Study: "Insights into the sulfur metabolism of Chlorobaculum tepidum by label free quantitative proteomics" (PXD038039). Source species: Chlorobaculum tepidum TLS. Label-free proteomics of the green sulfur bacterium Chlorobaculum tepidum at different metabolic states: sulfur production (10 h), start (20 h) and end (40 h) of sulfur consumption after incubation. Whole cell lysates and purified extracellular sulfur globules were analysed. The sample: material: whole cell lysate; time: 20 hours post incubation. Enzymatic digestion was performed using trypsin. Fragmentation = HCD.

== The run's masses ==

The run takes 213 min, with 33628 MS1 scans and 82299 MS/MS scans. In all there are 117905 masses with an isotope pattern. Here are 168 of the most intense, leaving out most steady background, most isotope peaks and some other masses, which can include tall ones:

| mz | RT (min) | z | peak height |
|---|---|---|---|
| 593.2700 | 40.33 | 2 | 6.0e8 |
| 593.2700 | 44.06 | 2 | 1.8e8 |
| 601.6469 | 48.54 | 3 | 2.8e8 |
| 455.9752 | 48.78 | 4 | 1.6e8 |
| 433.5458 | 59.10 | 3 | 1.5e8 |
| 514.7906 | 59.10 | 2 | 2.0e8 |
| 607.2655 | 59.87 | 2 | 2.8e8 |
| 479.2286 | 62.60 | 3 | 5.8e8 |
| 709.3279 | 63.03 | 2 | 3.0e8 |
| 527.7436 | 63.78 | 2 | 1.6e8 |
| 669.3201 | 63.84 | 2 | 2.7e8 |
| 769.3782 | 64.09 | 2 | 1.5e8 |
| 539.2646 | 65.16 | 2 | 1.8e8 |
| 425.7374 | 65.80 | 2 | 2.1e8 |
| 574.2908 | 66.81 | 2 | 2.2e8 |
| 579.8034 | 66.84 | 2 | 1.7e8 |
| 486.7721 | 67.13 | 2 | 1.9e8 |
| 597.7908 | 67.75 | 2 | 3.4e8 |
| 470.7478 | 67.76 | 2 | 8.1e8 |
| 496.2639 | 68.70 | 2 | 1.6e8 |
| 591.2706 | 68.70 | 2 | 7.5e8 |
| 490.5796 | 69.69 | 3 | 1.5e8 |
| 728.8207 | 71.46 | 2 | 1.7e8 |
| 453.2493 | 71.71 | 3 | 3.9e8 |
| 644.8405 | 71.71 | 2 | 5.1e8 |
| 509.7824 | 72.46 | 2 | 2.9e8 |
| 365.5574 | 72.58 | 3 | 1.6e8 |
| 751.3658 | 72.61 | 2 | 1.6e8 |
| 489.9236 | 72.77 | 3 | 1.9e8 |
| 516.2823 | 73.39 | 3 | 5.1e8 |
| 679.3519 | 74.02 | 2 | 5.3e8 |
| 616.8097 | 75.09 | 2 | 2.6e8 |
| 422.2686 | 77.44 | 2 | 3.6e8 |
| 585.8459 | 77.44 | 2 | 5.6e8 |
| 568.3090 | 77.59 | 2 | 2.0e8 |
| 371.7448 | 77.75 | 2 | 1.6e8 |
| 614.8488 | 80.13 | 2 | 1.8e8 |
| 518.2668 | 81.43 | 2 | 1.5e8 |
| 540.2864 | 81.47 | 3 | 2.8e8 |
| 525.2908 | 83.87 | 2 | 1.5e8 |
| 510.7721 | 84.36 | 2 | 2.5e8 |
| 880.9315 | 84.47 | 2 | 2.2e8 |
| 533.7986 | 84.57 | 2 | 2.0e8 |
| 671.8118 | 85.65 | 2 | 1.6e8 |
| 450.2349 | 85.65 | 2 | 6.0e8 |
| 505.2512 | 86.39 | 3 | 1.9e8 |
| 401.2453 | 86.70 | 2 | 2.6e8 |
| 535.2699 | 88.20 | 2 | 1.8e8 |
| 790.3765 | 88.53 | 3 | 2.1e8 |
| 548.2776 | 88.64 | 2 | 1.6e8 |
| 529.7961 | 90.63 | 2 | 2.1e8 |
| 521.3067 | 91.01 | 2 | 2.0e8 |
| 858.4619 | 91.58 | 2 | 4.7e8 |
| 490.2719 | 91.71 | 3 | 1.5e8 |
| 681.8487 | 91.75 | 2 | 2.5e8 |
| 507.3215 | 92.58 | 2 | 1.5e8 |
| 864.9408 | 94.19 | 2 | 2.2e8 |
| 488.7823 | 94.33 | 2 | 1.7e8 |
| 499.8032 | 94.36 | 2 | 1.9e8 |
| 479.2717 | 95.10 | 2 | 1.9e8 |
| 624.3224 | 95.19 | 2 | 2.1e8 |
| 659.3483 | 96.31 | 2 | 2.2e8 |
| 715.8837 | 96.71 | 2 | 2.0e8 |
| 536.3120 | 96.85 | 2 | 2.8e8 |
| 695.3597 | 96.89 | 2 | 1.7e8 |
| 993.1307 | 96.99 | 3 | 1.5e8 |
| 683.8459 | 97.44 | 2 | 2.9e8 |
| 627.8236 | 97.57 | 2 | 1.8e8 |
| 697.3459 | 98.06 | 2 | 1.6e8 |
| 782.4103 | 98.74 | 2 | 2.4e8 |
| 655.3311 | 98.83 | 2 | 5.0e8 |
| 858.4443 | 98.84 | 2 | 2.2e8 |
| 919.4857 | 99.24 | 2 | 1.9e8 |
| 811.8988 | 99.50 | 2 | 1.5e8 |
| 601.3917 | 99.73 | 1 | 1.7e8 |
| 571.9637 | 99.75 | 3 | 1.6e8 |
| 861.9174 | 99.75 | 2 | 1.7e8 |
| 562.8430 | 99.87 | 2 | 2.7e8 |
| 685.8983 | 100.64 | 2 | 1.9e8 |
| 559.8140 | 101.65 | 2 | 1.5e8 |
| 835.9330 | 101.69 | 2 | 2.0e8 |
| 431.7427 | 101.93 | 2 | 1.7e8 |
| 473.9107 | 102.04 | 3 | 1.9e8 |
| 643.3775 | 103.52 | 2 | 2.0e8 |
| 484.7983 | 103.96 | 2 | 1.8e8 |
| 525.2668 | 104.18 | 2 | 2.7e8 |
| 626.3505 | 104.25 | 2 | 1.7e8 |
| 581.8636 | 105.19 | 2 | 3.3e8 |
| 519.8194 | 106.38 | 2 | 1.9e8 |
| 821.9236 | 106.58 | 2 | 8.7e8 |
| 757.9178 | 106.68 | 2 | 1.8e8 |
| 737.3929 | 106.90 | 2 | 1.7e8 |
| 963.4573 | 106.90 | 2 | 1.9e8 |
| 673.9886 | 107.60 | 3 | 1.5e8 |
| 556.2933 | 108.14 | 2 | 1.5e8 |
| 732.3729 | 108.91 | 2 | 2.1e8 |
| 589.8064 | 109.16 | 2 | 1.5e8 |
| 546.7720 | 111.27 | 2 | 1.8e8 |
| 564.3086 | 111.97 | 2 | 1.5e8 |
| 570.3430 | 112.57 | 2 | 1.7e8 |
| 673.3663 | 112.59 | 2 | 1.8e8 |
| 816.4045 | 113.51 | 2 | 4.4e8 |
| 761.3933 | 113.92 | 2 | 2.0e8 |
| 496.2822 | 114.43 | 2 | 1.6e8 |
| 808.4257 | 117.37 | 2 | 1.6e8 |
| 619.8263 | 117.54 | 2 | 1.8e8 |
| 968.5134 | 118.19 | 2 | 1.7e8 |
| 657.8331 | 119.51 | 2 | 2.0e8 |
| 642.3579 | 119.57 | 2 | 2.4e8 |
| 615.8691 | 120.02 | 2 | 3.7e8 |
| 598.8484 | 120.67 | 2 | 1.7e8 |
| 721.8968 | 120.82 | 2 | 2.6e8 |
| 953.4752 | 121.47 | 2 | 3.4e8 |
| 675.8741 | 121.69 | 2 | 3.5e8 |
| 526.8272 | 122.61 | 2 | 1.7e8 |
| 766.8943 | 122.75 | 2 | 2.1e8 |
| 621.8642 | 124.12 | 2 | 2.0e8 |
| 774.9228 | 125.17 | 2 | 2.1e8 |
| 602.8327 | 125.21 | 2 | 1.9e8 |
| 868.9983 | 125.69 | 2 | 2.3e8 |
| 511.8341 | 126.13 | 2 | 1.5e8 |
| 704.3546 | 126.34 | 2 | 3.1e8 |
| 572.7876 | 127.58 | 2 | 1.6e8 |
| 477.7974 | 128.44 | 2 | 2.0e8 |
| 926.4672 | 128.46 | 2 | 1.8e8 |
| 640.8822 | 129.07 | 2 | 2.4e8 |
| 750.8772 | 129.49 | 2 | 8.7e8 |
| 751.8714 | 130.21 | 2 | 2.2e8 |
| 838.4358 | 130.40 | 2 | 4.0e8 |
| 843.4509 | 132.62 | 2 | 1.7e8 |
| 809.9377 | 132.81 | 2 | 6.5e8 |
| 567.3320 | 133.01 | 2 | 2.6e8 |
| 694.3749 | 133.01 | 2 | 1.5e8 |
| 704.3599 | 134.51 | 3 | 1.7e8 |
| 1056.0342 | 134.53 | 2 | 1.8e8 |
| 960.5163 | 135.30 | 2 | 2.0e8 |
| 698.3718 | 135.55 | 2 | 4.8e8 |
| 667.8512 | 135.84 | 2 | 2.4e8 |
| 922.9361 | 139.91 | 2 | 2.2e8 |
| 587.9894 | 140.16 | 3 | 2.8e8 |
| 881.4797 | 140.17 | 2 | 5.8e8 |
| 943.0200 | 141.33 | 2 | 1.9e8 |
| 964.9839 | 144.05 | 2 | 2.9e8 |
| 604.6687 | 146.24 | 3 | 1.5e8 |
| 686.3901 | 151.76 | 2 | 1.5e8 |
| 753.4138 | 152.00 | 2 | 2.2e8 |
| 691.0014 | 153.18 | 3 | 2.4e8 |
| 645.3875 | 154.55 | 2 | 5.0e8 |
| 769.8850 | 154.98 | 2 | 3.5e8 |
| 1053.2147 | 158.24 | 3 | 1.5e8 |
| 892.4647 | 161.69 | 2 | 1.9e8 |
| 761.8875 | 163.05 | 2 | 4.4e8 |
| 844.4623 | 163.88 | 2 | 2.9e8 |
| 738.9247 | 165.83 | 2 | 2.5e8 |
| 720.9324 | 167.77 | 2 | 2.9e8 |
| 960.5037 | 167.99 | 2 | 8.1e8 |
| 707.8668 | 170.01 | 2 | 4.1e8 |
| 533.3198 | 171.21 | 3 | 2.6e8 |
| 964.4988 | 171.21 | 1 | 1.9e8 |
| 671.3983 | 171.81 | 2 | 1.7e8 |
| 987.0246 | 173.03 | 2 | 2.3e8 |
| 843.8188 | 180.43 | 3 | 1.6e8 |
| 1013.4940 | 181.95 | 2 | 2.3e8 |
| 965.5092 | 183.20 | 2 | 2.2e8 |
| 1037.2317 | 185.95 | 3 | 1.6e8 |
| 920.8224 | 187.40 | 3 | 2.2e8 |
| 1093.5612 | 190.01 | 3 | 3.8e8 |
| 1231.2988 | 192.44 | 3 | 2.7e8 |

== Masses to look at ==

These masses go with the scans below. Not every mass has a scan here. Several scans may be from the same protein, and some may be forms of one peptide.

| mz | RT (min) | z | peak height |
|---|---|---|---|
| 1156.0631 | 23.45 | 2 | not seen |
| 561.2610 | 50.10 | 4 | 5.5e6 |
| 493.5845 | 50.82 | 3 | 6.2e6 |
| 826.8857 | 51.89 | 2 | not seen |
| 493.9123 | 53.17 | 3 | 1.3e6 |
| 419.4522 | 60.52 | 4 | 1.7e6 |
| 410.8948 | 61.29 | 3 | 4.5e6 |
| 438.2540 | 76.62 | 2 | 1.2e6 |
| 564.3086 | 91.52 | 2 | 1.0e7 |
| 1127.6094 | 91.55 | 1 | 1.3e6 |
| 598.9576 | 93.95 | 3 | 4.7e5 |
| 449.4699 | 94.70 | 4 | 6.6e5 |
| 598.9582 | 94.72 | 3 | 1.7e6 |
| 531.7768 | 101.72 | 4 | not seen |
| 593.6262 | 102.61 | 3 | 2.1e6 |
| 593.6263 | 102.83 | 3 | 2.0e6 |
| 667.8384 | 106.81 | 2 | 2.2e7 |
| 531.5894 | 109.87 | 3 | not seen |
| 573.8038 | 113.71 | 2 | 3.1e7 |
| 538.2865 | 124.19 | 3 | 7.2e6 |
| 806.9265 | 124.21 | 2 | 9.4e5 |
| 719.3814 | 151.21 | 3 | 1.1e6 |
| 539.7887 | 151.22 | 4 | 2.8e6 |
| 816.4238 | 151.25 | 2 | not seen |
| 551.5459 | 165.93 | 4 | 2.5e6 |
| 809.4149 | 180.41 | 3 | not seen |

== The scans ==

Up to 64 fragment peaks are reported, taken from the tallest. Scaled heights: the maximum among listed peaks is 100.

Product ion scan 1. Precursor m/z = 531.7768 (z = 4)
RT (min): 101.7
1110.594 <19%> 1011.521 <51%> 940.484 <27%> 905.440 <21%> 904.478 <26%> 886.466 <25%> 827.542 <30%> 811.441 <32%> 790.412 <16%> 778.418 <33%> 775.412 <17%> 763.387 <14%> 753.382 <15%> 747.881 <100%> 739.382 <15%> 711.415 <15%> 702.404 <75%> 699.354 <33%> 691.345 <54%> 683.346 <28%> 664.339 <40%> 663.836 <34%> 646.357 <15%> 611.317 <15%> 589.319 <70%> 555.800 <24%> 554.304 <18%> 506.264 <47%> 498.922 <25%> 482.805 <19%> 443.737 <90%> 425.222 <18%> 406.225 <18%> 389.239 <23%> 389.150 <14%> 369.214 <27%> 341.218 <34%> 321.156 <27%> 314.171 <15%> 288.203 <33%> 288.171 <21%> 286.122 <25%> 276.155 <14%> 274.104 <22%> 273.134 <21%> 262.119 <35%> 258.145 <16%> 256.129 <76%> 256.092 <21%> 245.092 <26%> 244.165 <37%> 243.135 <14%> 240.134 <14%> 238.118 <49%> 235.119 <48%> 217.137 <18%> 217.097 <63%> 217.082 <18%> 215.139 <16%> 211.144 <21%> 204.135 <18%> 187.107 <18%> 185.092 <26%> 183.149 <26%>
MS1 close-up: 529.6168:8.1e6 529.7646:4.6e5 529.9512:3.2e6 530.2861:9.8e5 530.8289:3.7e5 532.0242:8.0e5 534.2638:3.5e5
Annotation: 238.118 = internal-PSA-H2O; 245.092 = b2-NH3; 256.129 = internal-PSA; 262.119 = b2; 288.203 = y2; 369.214 = internal-PSAI; 406.225 = y6 2+; 498.922 = y13 3+; 506.264 = y8 2+; 554.304 = y4; 555.800 = y9 2+; 611.317 = y10-H2O 2+; 663.836 = y11 2+; 664.339 = y11 2+ isotope; 683.346 = y5; 699.354 = y12 2+; 747.881 = y13 2+; 811.441 = y6; 940.484 = y7; 1011.521 = y8; 1110.594 = y9
Proposed sequence: FNPSAIPASEVAEKEHELR (fairly high)

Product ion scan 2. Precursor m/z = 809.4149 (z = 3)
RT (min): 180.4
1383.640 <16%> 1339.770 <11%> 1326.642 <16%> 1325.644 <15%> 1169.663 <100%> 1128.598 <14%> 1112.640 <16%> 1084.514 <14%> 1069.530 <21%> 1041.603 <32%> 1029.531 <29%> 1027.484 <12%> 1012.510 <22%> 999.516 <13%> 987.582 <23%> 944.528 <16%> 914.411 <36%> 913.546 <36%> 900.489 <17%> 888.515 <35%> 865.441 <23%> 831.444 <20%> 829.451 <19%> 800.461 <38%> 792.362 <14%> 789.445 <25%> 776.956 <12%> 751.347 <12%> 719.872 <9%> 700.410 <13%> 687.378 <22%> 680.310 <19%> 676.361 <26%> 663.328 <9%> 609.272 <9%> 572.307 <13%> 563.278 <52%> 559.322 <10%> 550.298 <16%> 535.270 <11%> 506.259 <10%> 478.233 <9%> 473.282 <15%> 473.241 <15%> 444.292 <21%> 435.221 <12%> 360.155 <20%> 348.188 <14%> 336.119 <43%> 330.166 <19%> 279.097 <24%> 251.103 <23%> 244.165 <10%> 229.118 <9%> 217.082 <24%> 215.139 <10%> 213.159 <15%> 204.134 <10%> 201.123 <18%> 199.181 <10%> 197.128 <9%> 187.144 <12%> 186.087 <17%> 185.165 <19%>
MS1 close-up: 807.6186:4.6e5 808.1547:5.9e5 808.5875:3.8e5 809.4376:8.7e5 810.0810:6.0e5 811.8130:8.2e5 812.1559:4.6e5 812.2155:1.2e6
Annotation: 478.233 = y4; 609.272 = y5; 680.310 = y6; 751.347 = y7; 831.444 = b7; 914.411 = y8; 944.528 = b8; 1084.514 = y10; 1383.640 = y15
Proposed sequence: MKPFDIVIVGGGGAGLYAAMEAMK (fairly high)
Likely co-fragmented peptide: DYGIGAQILQDLGVR/2 at m/z 809.43, with 279.097 = b2; 336.119 = b3; 444.292 = y4; 559.322 = y5; 687.378 = y6; 800.461 = y7; 913.546 = y8; 1041.603 = y9; 1112.640 = y10; 1169.663 = y11; 1339.770 = y13

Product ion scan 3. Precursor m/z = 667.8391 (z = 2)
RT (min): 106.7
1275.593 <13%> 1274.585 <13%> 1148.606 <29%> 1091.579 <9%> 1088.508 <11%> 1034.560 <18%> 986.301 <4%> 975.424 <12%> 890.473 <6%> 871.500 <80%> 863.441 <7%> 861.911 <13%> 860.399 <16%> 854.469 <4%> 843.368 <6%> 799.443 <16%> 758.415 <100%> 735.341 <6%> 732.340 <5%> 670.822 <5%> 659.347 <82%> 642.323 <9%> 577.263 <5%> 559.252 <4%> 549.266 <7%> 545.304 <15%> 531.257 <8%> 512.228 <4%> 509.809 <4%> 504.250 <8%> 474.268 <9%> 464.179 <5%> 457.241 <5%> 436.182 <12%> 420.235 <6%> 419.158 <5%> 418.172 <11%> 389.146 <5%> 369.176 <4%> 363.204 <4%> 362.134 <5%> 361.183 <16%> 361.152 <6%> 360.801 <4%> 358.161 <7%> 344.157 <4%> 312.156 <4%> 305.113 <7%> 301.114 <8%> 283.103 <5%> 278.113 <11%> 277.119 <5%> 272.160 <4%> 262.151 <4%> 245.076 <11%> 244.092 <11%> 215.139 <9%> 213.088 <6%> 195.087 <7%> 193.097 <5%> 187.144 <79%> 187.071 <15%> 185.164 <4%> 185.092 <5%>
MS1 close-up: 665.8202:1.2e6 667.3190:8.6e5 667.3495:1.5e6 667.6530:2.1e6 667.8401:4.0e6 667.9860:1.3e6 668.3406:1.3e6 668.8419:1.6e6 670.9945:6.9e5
Annotation: 187.071 = b2; 244.092 = b3; 278.113 = internal-GGY; 283.103 = b4-H2O; 301.114 = b4; 344.157 = y3-NH3; 361.183 = y3; 436.182 = a5; 457.241 = y4-NH3; 464.179 = b5; 474.268 = y4; 545.304 = y5; 549.266 = a6; 559.252 = b6-H2O; 577.263 = b6; 642.323 = y6-NH3; 659.347 = y6; 758.415 = y7; 854.469 = y8-NH3; 871.500 = y8; 1034.560 = y9; 1091.579 = y10; 1148.606 = y11
Proposed sequence: GEGGYLVNALGER (high)
Likely co-fragmented peptide: TIGM[Oxidation]IGHWIDQNNQNSR/3 at m/z 667.32, with 215.139 = b2; 262.151 = y2; 272.160 = b3; 504.250 = y4; 732.340 = y6; 860.399 = y7; 975.424 = y8; 1088.508 = y9; 1274.585 = y10

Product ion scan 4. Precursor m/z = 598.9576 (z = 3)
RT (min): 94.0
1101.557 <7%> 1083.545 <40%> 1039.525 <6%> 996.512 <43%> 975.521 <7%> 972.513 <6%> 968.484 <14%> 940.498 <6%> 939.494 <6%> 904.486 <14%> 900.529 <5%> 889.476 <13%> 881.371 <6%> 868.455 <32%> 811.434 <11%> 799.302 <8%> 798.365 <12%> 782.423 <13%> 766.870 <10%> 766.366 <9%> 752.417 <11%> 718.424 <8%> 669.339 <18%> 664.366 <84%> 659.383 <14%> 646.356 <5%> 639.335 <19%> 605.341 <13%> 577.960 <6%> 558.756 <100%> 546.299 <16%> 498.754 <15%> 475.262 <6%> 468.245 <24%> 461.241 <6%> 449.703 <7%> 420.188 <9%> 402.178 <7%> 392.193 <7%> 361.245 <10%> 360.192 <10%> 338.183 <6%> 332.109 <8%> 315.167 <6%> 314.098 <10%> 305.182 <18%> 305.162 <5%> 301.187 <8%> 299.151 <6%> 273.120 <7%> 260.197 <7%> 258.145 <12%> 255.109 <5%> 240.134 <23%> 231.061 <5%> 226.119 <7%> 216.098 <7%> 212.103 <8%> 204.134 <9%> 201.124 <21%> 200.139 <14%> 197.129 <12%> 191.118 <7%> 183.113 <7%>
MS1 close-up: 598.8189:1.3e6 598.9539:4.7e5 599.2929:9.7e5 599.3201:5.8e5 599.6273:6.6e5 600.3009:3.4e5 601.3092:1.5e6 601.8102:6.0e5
Annotation: 183.113 = b2-NH3; 200.139 = b2; 260.197 = y2; 315.167 = b3; 361.245 = y3; 639.335 = y5; 752.417 = y6; 766.366 = y13-CH4SO 2+; 766.870 = y13-CH4SO 2+ isotope; 798.365 = y13 2+; 889.476 = y7; 972.513 = y8-CH4SO; 1101.557 = y9-CH4SO
Proposed sequence: AKDDTVEM[Oxidation]HIYDTIK (fairly high)
Likely co-fragmented peptide: ISGAGFPVYTGK/2 at m/z 598.82, with 201.124 = b2; 204.134 = y2; 258.145 = b3; 305.182 = y3; 468.245 = y4; 664.366 = y6; 811.434 = y7; 868.455 = y8; 939.494 = y9; 996.512 = y10; 1083.545 = y11

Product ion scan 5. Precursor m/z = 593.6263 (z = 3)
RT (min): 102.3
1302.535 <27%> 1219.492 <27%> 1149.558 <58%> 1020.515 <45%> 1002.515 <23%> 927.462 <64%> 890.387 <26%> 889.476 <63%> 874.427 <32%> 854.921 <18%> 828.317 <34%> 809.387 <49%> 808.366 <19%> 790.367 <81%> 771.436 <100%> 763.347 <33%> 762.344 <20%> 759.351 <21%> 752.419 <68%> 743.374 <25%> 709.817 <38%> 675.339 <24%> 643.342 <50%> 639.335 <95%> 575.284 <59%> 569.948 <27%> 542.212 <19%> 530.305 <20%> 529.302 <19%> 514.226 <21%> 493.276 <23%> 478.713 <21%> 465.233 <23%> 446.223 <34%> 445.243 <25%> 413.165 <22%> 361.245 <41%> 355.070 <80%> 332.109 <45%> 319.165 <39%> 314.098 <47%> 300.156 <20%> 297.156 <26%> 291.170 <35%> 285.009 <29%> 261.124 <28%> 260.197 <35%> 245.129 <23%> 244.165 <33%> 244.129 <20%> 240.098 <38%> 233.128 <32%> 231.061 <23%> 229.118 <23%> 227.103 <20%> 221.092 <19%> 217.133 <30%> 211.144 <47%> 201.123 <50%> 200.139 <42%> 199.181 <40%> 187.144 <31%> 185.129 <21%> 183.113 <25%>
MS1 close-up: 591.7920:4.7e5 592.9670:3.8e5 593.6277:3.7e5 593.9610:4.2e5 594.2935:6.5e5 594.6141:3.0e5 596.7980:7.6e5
Against scan 4, this peptide measures about 15.99 Da lighter. Shared peaks include that scan's b2, y2, y3, y5, y6 and y7. Shifted by that mass, divided by the ion's charge: scan 4's y13 2+ to 790.367.
Annotation: 183.113 = b2-NH3; 200.139 = b2; 260.197 = y2; 297.156 = b3-H2O; 314.098 = internal-DDT-H2O; 332.109 = internal-DDT; 361.245 = y3; 413.165 = b4-NH3; 445.243 = y7 2+; 514.226 = b9 2+; 569.948 = y14 3+; 575.284 = y9 2+; 639.335 = y5; 675.339 = y11 2+; 709.817 = b12 2+; 752.419 = y6; 759.351 = b7; 790.367 = y13 2+; 808.366 = b14-NH3 2+; 889.476 = y7; 890.387 = b8; 1002.515 = y8-H2O; 1020.515 = y8; 1149.558 = y9
Proposed sequence: AKDDTVEMHIYDTIK (high)

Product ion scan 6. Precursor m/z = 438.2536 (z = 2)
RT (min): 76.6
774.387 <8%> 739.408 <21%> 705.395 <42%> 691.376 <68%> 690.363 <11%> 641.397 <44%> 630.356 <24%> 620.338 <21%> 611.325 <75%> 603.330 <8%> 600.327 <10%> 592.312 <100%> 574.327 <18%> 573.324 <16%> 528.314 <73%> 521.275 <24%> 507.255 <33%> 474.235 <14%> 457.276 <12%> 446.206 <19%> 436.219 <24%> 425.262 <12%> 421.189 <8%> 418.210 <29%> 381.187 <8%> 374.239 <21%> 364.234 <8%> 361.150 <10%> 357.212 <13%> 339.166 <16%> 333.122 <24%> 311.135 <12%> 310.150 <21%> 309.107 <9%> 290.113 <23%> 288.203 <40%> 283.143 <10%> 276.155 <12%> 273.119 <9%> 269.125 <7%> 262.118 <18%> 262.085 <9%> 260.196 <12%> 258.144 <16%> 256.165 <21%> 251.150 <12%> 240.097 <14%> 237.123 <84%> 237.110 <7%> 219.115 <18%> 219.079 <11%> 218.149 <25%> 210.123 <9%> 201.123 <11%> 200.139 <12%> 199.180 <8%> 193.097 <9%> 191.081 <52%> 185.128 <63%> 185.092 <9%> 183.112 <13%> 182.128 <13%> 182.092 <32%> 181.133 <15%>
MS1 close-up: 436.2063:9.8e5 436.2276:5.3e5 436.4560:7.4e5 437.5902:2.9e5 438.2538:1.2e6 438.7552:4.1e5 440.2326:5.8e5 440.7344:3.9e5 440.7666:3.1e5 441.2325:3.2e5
Annotation: 260.196 = y2; 357.212 = y3-NH3; 374.239 = y3; 457.276 = y4-CH4SO; 521.275 = y4; 528.314 = y5-CH4SO; 592.312 = y5; 641.397 = y6-CH4SO; 705.395 = y6
Proposed sequence: GLIAM[Oxidation]NIK (fairly high)

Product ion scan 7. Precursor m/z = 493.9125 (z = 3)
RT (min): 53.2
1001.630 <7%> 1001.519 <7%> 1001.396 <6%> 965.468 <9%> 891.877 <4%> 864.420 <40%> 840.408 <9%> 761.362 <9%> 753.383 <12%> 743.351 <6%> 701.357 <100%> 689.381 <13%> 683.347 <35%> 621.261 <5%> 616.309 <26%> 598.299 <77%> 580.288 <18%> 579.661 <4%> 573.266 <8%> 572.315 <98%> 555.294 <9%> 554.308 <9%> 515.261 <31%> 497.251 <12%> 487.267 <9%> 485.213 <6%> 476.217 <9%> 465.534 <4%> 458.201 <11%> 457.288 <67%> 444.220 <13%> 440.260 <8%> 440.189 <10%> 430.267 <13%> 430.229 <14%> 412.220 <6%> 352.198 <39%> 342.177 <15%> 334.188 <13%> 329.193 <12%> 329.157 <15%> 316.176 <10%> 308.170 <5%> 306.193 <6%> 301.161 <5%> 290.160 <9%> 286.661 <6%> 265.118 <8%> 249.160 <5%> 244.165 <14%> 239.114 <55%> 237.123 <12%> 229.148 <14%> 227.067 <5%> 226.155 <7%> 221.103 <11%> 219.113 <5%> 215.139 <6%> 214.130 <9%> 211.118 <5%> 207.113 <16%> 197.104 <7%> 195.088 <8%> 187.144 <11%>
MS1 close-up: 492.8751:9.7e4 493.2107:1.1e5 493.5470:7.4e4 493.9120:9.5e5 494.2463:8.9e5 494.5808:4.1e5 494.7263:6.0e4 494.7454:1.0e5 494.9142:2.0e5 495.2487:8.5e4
Annotation: 187.144 = internal-TI-CO; 211.118 = a2; 214.130 = internal-GR; 215.139 = internal-TI; 221.103 = b2-H2O; 226.155 = y2-H2O; 229.148 = y4 2+; 237.123 = internal-YT-CO; 239.114 = b2; 244.165 = y2; 265.118 = internal-YT; 286.661 = y5 2+; 329.157 = internal-N[Deamidated]GR; 334.188 = b3-H2O; 342.177 = y6-H2O 2+; 352.198 = b3; 440.260 = y4-NH3; 457.288 = y4; 458.201 = internal-EN[Deamidated]GR; 487.267 = a4; 497.251 = b4-H2O; 515.261 = b4; 555.294 = y5-NH3; 572.315 = y5; 598.299 = b5-H2O; 616.309 = b5; 683.347 = y6-H2O; 701.357 = y6; 761.362 = b6-H2O; 864.420 = y7; 965.468 = y8
Proposed sequence: HTIYTYEN[Deamidated]GRPK (high)

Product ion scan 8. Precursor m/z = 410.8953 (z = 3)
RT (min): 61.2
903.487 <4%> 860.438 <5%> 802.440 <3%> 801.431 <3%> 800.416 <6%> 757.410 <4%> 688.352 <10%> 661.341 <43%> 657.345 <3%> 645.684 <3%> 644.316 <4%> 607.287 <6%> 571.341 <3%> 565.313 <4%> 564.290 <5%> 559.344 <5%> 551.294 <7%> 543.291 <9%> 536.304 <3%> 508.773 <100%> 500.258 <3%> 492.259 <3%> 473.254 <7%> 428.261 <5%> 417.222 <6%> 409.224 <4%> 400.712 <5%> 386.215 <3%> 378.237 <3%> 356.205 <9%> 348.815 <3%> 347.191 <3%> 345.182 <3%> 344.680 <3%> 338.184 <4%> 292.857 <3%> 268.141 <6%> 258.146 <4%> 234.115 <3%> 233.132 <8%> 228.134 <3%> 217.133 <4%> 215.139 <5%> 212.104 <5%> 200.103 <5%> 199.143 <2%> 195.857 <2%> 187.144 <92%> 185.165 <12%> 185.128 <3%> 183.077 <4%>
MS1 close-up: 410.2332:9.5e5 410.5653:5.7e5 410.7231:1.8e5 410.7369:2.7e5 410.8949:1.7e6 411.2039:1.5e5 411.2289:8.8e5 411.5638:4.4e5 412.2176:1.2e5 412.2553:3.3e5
Annotation: 185.128 = internal-IA; 187.144 = a2; 200.103 = internal-AQ; 215.139 = b2; 356.205 = internal-AQR; 400.712 = y8-NH3 2+; 409.224 = y8 2+; 417.222 = y5; 473.254 = y9 2+; 500.258 = y10-NH3 2+; 508.773 = y10 2+; 564.290 = y6; 565.313 = y11 2+; 644.316 = y7-NH3; 661.341 = y7; 800.416 = y8-NH3
Proposed sequence: TIAQRPFGGAGR (high)

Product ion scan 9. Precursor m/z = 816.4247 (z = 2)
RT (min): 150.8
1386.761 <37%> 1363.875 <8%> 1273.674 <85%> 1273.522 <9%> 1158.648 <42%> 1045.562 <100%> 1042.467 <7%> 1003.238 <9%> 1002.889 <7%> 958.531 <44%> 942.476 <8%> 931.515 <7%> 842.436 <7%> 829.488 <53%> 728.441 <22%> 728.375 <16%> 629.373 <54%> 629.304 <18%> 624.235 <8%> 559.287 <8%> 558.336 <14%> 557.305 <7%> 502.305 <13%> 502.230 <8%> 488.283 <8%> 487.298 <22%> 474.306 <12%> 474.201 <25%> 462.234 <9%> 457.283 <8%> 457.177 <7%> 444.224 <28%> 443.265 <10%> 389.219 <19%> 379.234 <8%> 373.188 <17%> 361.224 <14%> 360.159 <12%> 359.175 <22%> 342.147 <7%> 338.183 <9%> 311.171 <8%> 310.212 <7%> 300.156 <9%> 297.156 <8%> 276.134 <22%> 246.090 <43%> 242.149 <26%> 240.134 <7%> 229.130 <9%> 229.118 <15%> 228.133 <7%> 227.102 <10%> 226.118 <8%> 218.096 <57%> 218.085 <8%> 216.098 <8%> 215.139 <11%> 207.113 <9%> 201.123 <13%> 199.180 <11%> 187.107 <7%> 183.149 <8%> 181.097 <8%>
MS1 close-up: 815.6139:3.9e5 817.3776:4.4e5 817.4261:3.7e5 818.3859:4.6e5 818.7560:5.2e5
Annotation: 201.123 = internal-LS; 218.096 = a2; 229.118 = internal-LD; 229.130 = y2-NH3; 242.149 = internal-VAA; 246.090 = b2; 342.147 = b3-NH3; 359.175 = b3; 360.159 = internal-MLD; 457.177 = b4-NH3; 474.201 = b4; 487.298 = y5; 558.336 = y6; 629.373 = y7; 728.441 = y8; 829.488 = y9; 958.531 = y10; 1045.562 = y11; 1158.648 = y12; 1273.674 = y13; 1386.761 = y14
Proposed sequence: NMLDLSETVAAGALAR (high)

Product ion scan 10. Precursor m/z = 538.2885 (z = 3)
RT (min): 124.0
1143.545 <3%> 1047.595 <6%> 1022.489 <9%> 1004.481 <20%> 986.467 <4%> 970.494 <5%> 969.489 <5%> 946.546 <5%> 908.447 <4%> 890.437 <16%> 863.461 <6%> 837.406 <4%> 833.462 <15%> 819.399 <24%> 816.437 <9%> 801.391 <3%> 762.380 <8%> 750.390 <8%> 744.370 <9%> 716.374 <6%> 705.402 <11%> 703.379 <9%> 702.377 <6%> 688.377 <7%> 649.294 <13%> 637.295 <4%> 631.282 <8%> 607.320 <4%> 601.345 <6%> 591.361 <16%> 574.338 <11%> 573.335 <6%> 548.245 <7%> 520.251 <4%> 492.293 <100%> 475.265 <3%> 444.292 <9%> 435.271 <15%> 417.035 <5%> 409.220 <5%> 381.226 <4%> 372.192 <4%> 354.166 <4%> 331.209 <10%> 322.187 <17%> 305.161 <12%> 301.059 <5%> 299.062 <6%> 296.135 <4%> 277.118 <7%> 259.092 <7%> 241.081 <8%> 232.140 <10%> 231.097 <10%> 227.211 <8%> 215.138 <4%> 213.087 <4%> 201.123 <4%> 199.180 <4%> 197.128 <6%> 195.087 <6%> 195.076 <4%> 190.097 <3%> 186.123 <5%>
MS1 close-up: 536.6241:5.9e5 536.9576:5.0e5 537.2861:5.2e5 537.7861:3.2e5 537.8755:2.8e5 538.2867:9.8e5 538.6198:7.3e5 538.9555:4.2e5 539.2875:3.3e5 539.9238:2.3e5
Annotation: 195.087 = internal-GH; 197.128 = internal-TL-H2O; 215.138 = internal-TL; 231.097 = a2; 241.081 = b2-H2O; 259.092 = b2; 296.135 = internal-GHT; 305.161 = y2-NH3; 322.187 = y2; 354.166 = b3-H2O; 409.220 = internal-LGHT; 435.271 = y3; 475.265 = y4-NH3; 492.293 = y4; 548.245 = b5-H2O; 574.338 = y5-NH3; 591.361 = y5; 649.294 = b6-H2O; 688.377 = y6-NH3; 705.402 = y6; 762.380 = b7-H2O; 816.437 = y8-NH3; 819.399 = b8-H2O; 833.462 = y8; 837.406 = b8; 890.437 = b9-H2O; 908.447 = b9; 946.546 = y9; 1004.481 = b10-H2O; 1022.489 = b10; 1047.595 = y10
Proposed sequence: EELGHTLGANVGIFR (high)

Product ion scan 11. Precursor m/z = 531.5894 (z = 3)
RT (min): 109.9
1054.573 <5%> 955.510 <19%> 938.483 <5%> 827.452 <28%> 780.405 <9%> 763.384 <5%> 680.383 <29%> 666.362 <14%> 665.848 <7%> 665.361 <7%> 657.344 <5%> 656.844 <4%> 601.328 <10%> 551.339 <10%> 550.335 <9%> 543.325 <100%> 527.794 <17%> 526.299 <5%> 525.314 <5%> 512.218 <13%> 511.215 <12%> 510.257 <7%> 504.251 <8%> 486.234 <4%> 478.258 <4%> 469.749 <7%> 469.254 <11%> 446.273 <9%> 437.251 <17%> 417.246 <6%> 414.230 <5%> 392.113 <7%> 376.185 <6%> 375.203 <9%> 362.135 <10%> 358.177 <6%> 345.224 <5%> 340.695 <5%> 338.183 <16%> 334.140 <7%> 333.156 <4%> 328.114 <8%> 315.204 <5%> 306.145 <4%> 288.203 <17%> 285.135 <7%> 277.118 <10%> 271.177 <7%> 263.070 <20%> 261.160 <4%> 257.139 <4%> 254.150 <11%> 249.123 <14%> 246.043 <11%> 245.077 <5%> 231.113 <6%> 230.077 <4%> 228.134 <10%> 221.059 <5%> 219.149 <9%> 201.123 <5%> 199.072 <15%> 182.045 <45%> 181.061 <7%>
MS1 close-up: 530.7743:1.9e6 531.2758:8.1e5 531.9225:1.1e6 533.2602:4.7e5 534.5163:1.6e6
Annotation: 199.072 = b2-CH4SO; 228.134 = internal-VQ; 249.123 = internal-EF-CO; 257.139 = internal-FH-CO; 263.070 = b2; 271.177 = y2-NH3; 277.118 = internal-EF; 285.135 = internal-FH; 288.203 = y2; 328.114 = b3-CH4SO; 340.695 = y6 2+; 345.224 = y3; 358.177 = internal-EFV-H2O; 375.203 = internal-FVQ; 376.185 = internal-EFV; 392.113 = b3; 414.230 = y7 2+; 446.273 = y4; 469.254 = y8-H2O 2+; 469.749 = y8-NH3 2+; 478.258 = y8 2+; 510.257 = p-CH4SO 3+; 525.314 = y5-H2O; 526.299 = y5-NH3; 527.794 = y9 2+; 543.325 = y5; 601.328 = y10 2+; 656.844 = y11-H2O 2+; 657.344 = y11-H2O 2+ isotope; 665.848 = y11 2+; 680.383 = y6; 827.452 = y7; 938.483 = y8-NH3; 955.510 = y8; 1054.573 = y9
Proposed sequence: DM[Oxidation]EFVQFHPTGLR (high)

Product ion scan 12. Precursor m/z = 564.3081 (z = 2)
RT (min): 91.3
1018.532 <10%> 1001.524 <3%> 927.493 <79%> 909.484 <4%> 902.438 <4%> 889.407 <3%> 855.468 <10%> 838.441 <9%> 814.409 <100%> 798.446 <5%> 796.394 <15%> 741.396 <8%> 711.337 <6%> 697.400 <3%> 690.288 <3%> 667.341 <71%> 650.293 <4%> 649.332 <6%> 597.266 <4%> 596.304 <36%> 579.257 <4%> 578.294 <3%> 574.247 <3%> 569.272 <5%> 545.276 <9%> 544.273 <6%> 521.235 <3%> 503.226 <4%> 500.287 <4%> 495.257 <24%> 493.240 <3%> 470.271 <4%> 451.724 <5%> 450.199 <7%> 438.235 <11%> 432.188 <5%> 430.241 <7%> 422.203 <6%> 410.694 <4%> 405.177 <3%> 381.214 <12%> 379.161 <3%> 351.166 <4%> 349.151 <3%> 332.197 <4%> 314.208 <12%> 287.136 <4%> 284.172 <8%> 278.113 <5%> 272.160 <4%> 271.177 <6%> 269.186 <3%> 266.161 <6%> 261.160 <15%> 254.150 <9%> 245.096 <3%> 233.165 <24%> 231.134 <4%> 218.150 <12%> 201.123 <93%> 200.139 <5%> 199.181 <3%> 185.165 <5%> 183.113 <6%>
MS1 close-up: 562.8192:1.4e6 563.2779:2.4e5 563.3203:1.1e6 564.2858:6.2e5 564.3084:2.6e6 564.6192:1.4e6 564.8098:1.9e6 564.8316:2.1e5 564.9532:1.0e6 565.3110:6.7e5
Annotation: 183.113 = b2-H2O; 200.139 = y2-H2O; 201.123 = b2; 218.150 = y2; 233.165 = internal-IF-CO; 261.160 = internal-IF; 278.113 = internal-GGY; 287.136 = internal-ATGG; 314.208 = b3; 332.197 = internal-IFA; 349.151 = internal-GGYA; 379.161 = internal-TGGY; 381.214 = y3; 438.235 = y4; 495.257 = y5; 578.294 = y6-H2O; 596.304 = y6; 649.332 = y7-H2O; 667.341 = y7; 796.394 = y8-H2O; 814.409 = y8; 909.484 = y9-H2O; 927.493 = y9
Proposed sequence: TVIFATGGYAK (high)

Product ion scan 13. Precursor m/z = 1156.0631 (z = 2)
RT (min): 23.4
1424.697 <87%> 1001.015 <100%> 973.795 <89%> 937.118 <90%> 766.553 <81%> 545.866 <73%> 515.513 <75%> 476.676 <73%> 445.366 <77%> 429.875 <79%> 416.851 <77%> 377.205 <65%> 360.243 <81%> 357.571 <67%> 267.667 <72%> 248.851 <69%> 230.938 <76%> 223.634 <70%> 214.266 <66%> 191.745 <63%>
Annotation: no assignments
Proposed sequence: no peptide assigned

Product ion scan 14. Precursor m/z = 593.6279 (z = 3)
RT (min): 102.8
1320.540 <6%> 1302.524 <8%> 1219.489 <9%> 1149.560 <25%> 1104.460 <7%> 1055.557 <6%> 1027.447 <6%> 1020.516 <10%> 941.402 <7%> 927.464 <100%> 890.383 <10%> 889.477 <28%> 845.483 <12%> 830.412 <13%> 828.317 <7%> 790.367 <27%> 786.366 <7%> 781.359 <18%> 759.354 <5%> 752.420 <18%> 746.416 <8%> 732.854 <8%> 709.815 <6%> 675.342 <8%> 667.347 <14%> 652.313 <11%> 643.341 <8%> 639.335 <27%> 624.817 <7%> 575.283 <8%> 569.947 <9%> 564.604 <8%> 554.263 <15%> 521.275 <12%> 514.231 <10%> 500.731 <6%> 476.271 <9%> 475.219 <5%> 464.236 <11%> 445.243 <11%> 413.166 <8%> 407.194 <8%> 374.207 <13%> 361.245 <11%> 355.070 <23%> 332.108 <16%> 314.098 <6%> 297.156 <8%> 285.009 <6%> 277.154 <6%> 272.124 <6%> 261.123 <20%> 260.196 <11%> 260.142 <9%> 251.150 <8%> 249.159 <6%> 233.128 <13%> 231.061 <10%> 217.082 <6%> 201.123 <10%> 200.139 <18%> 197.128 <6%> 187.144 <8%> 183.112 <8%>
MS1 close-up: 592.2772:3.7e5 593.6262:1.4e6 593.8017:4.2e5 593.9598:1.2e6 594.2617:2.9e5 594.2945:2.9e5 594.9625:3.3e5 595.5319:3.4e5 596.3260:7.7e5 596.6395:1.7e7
Same precursor as scan 5. The peaks in common include scan 5's y7, y7 2+, y8, y9, y9 2+, y11 2+, y13 2+ and y14 3+.
Annotation: 183.112 = b2-NH3; 200.139 = b2; 201.123 = internal-TV; 217.082 = internal-DT; 231.061 = internal-DD; 249.159 = internal-IY-CO; 251.150 = internal-HI; 260.196 = y2; 277.154 = internal-IY; 297.156 = b3-H2O; 314.098 = internal-DDT-H2O; 332.108 = internal-DDT; 361.245 = y3; 413.166 = b4-NH3; 445.243 = y7 2+; 476.271 = y4; 514.231 = b9 2+; 569.947 = y14 3+; 575.283 = y9 2+; 624.817 = y10 2+; 639.335 = y5; 675.342 = y11 2+; 709.815 = b12 2+; 732.854 = y12 2+; 752.420 = y6; 759.354 = b7; 781.359 = y13-H2O 2+; 790.367 = y13 2+; 889.477 = y7; 890.383 = b8; 1020.516 = y8; 1027.447 = b9; 1149.560 = y9
Proposed sequence: AKDDTVEMHIYDTIK (high)

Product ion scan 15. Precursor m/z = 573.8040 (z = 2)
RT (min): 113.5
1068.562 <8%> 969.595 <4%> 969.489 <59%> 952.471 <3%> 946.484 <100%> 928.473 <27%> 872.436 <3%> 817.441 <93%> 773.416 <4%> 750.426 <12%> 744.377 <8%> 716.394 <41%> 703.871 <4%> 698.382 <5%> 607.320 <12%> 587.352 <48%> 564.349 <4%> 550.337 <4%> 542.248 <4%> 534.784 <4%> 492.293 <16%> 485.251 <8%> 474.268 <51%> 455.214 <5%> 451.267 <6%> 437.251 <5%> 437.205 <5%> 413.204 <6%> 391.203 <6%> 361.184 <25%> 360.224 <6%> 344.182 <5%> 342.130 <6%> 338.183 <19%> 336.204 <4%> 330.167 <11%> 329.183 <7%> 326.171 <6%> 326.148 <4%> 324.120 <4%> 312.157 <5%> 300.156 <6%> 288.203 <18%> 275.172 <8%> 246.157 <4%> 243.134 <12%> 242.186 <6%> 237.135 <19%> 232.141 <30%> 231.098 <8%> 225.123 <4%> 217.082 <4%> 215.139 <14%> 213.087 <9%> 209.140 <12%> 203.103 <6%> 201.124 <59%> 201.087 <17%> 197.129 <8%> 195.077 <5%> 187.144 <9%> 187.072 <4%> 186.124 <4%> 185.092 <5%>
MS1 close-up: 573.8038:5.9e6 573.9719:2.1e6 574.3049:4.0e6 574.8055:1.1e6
Annotation: 187.072 = internal-EG; 201.124 = b2; 203.103 = internal-ET-CO; 213.087 = internal-ET-H2O; 215.139 = internal-LE-CO; 225.123 = internal-LE-H2O; 231.098 = internal-ET; 232.141 = y2; 243.134 = internal-LE; 300.156 = internal-LEG; 312.157 = b3-H2O; 326.171 = internal-LET-H2O; 330.167 = b3; 344.182 = internal-LET; 361.184 = y3; 413.204 = b4-H2O; 474.268 = y4; 542.248 = b5-H2O; 587.352 = y5; 698.382 = y6-H2O; 716.394 = y6; 817.441 = y7; 928.473 = y8-H2O; 946.484 = y8
Proposed sequence: SLETEILEGR (high)

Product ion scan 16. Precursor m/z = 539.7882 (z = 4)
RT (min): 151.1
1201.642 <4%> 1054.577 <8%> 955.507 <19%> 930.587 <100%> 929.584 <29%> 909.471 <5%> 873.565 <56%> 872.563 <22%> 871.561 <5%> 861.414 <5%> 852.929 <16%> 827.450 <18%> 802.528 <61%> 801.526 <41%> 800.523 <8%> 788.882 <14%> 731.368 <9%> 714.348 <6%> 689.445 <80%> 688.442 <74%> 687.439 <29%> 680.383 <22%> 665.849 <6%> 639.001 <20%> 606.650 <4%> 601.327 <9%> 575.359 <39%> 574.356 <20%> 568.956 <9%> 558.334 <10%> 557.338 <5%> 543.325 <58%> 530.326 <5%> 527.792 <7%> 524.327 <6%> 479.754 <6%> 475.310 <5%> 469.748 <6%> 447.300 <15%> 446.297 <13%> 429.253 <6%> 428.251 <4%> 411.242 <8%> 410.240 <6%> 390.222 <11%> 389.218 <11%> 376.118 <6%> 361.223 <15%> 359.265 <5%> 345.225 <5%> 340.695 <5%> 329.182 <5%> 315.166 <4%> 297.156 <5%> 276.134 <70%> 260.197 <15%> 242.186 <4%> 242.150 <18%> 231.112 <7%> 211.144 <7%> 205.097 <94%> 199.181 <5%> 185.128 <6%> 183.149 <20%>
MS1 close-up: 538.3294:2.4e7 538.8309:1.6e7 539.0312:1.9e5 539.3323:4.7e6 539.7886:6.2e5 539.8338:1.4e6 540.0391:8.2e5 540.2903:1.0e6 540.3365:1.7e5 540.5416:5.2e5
Compared with scan 11, the neutral mass is about 563.38 Da heavier. The peaks in common include that scan's y3, y5, y6, y6 2+, y7, y9, y9 2+ and y11 2+.
Annotation: 242.150 = b3; 340.695 = y6 2+; 345.225 = y3; 376.118 = internal-DME; 469.748 = y8-NH3 2+; 527.792 = y9 2+; 543.325 = y5; 568.956 = y14 3+; 606.650 = y15 3+; 639.001 = y16 3+; 665.849 = y11 2+; 680.383 = y6; 714.348 = internal-PLKDME; 731.368 = y12 2+; 788.882 = y13 2+; 827.450 = y7; 852.929 = y14 2+; 909.471 = y15 2+; 1054.577 = y9
Proposed sequence: AGIPLKDMEFVQFHPTGLR (high)
Likely co-fragmented peptide: FGALIQSVLK/2 at m/z 538.33, with 205.097 = b2; 260.197 = y2; 276.134 = b3; 359.265 = y3; 389.218 = b4; 446.297 = y4; 574.356 = y5; 687.439 = y6; 800.523 = y7; 871.561 = y8

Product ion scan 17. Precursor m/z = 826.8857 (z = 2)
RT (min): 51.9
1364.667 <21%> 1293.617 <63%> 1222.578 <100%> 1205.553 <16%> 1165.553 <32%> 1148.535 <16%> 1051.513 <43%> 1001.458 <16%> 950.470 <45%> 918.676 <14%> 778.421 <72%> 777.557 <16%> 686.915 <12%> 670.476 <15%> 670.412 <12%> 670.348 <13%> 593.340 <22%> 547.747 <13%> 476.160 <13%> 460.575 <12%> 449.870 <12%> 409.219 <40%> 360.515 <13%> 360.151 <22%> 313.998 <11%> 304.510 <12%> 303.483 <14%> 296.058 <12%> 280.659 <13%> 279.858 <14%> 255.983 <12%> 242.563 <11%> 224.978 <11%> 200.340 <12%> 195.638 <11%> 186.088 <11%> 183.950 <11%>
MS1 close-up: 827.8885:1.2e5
Annotation: 186.088 = internal-NA; 360.151 = b4; 409.219 = y3; 593.340 = y5; 778.421 = y7; 950.470 = y9; 1051.513 = y10; 1148.535 = y11-NH3; 1165.553 = y11; 1205.553 = y12-NH3; 1222.578 = y12; 1293.617 = y13; 1364.667 = y14
Proposed sequence: SSNAAGNTGDGQAIAYR (high)

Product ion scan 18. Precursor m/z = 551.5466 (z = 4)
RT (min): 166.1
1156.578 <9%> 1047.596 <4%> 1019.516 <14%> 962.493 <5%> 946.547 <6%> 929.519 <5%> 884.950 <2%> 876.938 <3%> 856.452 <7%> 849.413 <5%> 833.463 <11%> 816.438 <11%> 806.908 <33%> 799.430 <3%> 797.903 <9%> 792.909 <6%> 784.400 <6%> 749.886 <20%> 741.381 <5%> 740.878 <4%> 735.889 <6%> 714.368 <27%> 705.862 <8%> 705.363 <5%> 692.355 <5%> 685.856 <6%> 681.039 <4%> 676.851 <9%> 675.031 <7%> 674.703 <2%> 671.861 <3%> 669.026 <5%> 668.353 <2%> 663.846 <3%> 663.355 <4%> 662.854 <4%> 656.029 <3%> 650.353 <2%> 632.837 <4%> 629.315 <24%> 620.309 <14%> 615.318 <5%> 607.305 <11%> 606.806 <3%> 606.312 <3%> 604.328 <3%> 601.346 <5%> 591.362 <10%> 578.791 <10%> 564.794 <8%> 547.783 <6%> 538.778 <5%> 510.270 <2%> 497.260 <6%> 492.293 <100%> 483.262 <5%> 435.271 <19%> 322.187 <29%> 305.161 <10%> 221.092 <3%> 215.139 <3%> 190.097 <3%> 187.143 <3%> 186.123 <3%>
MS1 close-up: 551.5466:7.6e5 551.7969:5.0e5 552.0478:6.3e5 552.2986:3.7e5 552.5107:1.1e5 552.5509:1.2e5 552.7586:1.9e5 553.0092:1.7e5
Compared with scan 10, this peptide measures about 590.31 Da heavier. The peaks in common include scan 10's y2, y3, y4, y5, y8, y9 and y10. Shifted by that mass: that scan's b2 to 849.413 (b7 here).
Annotation: 187.143 = internal-TL-CO; 215.139 = internal-TL; 221.092 = b2; 305.161 = y2-NH3; 322.187 = y2; 435.271 = y3; 492.293 = y4; 578.791 = b10 2+; 591.362 = y5; 620.309 = b11-H2O 2+; 629.315 = b11 2+; 676.851 = b12-H2O 2+; 685.856 = b12 2+; 705.363 = b13-H2O 2+; 714.368 = b13 2+; 740.878 = b14-H2O 2+; 741.381 = b14-H2O 2+ isotope; 749.886 = b14 2+; 797.903 = b15-H2O 2+; 806.908 = b15 2+; 816.438 = y8-NH3; 833.463 = y8; 849.413 = b7; 884.950 = b17 2+; 929.519 = y9-NH3; 946.547 = y9; 962.493 = b8; 1019.516 = b9; 1047.596 = y10; 1156.578 = b10
Proposed sequence: YGTLREELGHTLGANVGIFR (high)

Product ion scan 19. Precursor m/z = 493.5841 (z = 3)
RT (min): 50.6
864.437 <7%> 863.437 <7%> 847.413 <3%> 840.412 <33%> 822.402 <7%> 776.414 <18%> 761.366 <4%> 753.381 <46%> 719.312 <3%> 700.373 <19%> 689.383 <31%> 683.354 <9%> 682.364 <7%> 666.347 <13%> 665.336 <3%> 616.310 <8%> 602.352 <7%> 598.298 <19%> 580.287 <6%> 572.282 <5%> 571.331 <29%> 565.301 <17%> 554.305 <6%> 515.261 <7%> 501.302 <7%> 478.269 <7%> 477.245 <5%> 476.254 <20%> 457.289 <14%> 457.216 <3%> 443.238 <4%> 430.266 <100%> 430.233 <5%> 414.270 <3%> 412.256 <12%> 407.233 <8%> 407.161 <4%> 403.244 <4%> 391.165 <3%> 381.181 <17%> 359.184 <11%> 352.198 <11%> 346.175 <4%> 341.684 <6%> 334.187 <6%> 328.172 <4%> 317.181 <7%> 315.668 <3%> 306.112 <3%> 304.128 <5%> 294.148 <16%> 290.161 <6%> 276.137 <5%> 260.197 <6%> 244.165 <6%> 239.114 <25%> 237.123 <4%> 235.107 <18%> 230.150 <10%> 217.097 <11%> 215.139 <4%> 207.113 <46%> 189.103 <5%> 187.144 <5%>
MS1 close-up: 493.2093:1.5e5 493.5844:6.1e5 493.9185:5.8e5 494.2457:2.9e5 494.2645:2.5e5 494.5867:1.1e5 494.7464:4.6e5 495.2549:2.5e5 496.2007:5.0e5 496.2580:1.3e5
Against scan 7, this peptide measures about 0.99 Da lighter. Shared peaks include scan 7's b2, b3, b4, b5, y2 and y4. Moved by the same mass: that scan's y5 to 571.331, y6 to 700.373, y7 to 863.437.
Annotation: 239.114 = b2; 244.165 = y2; 328.172 = internal-NGR; 334.187 = b3-H2O; 341.684 = y6-H2O 2+; 352.198 = b3; 381.181 = b6-H2O 2+; 457.216 = internal-ENGR; 457.289 = y4; 515.261 = b4; 554.305 = y5-NH3; 571.331 = y5; 598.298 = b5-H2O; 616.310 = b5; 682.364 = y6-H2O; 683.354 = y6-NH3; 700.373 = y6; 761.366 = b6-H2O; 863.437 = y7; 864.437 = y7 isotope
Proposed sequence: HTIYTYENGRPK (high)
Likely co-fragmented peptide: FSSTSAM[Oxidation]IK/2 at m/z 494.24, with 235.107 = b2; 260.197 = y2; 407.233 = y3; 478.269 = y4; 565.301 = y5; 666.347 = y6; 753.381 = y7; 840.412 = y8

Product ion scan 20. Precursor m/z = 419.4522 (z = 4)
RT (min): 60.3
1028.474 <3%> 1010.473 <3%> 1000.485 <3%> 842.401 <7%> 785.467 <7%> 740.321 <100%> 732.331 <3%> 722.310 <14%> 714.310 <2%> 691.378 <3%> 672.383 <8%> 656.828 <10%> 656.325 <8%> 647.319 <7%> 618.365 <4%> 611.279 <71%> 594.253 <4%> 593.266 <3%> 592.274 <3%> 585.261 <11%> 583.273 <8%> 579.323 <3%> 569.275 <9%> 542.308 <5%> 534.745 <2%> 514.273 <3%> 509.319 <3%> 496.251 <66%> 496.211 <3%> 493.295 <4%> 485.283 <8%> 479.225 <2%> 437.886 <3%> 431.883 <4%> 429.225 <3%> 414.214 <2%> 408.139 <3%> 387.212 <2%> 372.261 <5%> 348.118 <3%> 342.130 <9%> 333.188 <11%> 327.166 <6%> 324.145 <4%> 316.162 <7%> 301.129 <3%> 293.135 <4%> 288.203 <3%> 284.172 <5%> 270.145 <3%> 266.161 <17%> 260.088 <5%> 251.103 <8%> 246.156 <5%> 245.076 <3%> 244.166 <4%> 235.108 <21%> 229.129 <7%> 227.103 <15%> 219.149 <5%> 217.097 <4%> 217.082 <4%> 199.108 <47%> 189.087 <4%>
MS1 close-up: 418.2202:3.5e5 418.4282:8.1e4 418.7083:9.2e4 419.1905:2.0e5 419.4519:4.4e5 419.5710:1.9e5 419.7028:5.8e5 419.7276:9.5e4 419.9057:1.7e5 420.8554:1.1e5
Annotation: 189.087 = a2; 217.082 = b2; 266.161 = y2-H2O; 284.172 = y2; 437.886 = y10 3+; 479.225 = y7 2+; 647.319 = y10-H2O 2+; 656.325 = y10 2+; 656.828 = y10 2+ isotope
Proposed sequence: TDFPTRDDEKWHK (medium)
Likely co-fragmented peptide: VGDSIIYHKPK/3 at m/z 419.57, with 244.166 = y2; 372.261 = y3; 509.319 = y4; 672.383 = y5; 785.467 = y6

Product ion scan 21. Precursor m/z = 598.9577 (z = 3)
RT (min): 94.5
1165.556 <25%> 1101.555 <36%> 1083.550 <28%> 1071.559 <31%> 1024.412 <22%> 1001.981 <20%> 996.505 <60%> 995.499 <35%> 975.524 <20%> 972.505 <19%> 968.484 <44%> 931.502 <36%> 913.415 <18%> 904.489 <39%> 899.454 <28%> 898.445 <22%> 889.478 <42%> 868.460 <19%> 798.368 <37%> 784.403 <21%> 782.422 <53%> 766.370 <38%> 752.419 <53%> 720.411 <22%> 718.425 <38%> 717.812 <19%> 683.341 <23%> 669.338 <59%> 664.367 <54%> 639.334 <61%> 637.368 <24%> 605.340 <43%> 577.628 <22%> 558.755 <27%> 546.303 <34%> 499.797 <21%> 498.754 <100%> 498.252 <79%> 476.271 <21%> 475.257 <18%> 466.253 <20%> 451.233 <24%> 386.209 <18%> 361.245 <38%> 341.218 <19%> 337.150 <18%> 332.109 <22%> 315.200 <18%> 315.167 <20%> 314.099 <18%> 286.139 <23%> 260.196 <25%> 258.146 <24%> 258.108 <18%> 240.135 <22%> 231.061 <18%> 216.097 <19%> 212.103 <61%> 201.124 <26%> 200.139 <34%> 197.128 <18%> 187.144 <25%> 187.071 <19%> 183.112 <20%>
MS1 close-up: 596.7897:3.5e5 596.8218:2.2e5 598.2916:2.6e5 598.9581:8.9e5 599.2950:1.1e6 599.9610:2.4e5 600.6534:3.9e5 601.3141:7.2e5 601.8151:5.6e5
The same precursor as scan 4. Shared peaks include that scan's b2, b3, y2, y3, y5, y6, y7 and y13 2+.
Annotation: 183.112 = b2-NH3; 200.139 = b2; 260.196 = y2; 314.099 = internal-DDT-H2O; 315.167 = b3; 332.109 = internal-DDT; 361.245 = y3; 476.271 = y4; 577.628 = p-CH4SO 3+; 639.334 = y5; 683.341 = y11 2+; 717.812 = b12 2+; 752.419 = y6; 766.370 = y13-CH4SO 2+; 798.368 = y13 2+; 889.478 = y7; 1101.555 = y9-CH4SO; 1165.556 = y9
Proposed sequence: AKDDTVEM[Oxidation]HIYDTIK (high)
Likely co-fragmented peptide: ISGAGFPVYTGK/2 at m/z 598.82, with 201.124 = b2; 258.146 = b3; 664.367 = y6; 868.460 = y8; 1083.550 = y11

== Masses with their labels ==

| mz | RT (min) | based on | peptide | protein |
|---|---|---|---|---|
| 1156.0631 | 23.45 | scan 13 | not assigned | - |
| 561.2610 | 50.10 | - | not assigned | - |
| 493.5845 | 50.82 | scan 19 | HTIYTYENGRPK | succinate dehydrogenase (Q8KAV9) |
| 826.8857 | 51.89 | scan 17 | SSNAAGNTGDGQAIAYR | succinate dehydrogenase (Q8KAV9) |
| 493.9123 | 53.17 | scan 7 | HTIYTYEN[Deamidated]GRPK | succinate dehydrogenase (Q8KAV9) |
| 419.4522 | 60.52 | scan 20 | TDFPTRDDEKWHK (uncertain) | succinate dehydrogenase (Q8KAV9), if the peptide is right |
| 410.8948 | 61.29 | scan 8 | TIAQRPFGGAGR | succinate dehydrogenase (Q8KAV9) |
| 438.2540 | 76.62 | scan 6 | GLIAM[Oxidation]NIK | succinate dehydrogenase (Q8KAV9) |
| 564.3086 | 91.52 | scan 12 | TVIFATGGYAK | succinate dehydrogenase (Q8KAV9) |
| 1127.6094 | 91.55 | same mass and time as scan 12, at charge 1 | TVIFATGGYAK | succinate dehydrogenase (Q8KAV9) |
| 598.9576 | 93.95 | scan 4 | AKDDTVEM[Oxidation]HIYDTIK | succinate dehydrogenase (Q8KAV9) |
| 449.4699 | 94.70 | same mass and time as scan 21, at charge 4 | AKDDTVEM[Oxidation]HIYDTIK | succinate dehydrogenase (Q8KAV9) |
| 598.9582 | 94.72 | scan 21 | AKDDTVEM[Oxidation]HIYDTIK | succinate dehydrogenase (Q8KAV9) |
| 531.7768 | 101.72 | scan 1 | FNPSAIPASEVAEKEHELR | succinate dehydrogenase (Q8KAV9) |
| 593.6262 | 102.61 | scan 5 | AKDDTVEMHIYDTIK | succinate dehydrogenase (Q8KAV9) |
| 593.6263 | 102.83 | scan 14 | AKDDTVEMHIYDTIK | succinate dehydrogenase (Q8KAV9) |
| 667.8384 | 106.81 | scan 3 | GEGGYLVNALGER | succinate dehydrogenase (Q8KAV9) |
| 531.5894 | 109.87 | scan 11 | DM[Oxidation]EFVQFHPTGLR | succinate dehydrogenase (Q8KAV9) |
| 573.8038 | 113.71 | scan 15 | SLETEILEGR | succinate dehydrogenase (Q8KAV9) |
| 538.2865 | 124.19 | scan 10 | EELGHTLGANVGIFR | succinate dehydrogenase (Q8KAV9) |
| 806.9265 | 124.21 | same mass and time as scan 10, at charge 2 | EELGHTLGANVGIFR | succinate dehydrogenase (Q8KAV9) |
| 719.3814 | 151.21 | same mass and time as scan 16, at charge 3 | AGIPLKDMEFVQFHPTGLR | succinate dehydrogenase (Q8KAV9) |
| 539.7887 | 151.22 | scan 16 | AGIPLKDMEFVQFHPTGLR | succinate dehydrogenase (Q8KAV9) |
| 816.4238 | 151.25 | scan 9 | NMLDLSETVAAGALAR | succinate dehydrogenase (Q8KAV9) |
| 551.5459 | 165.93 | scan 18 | YGTLREELGHTLGANVGIFR | succinate dehydrogenase (Q8KAV9) |
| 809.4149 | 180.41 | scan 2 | MKPFDIVIVGGGGAGLYAAMEAMK | succinate dehydrogenase (Q8KAV9) |

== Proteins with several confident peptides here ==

- Scans 1, 2, 3, 4, 5, 6, 7, 8, 9, 10, 11, 12, 14, 15, 16, 17, 18, 19 and 21: 15 peptides of succinate dehydrogenase (CT2042, Q8KAV9). These scans cover residues 1-24, 59-73, 112-123, 170-177, 188-198, 204-239, 251-263, 284-293, 408-426, 438-457, 500-515 and 538-549 of its 567 residues. Scan 20 may belong here too.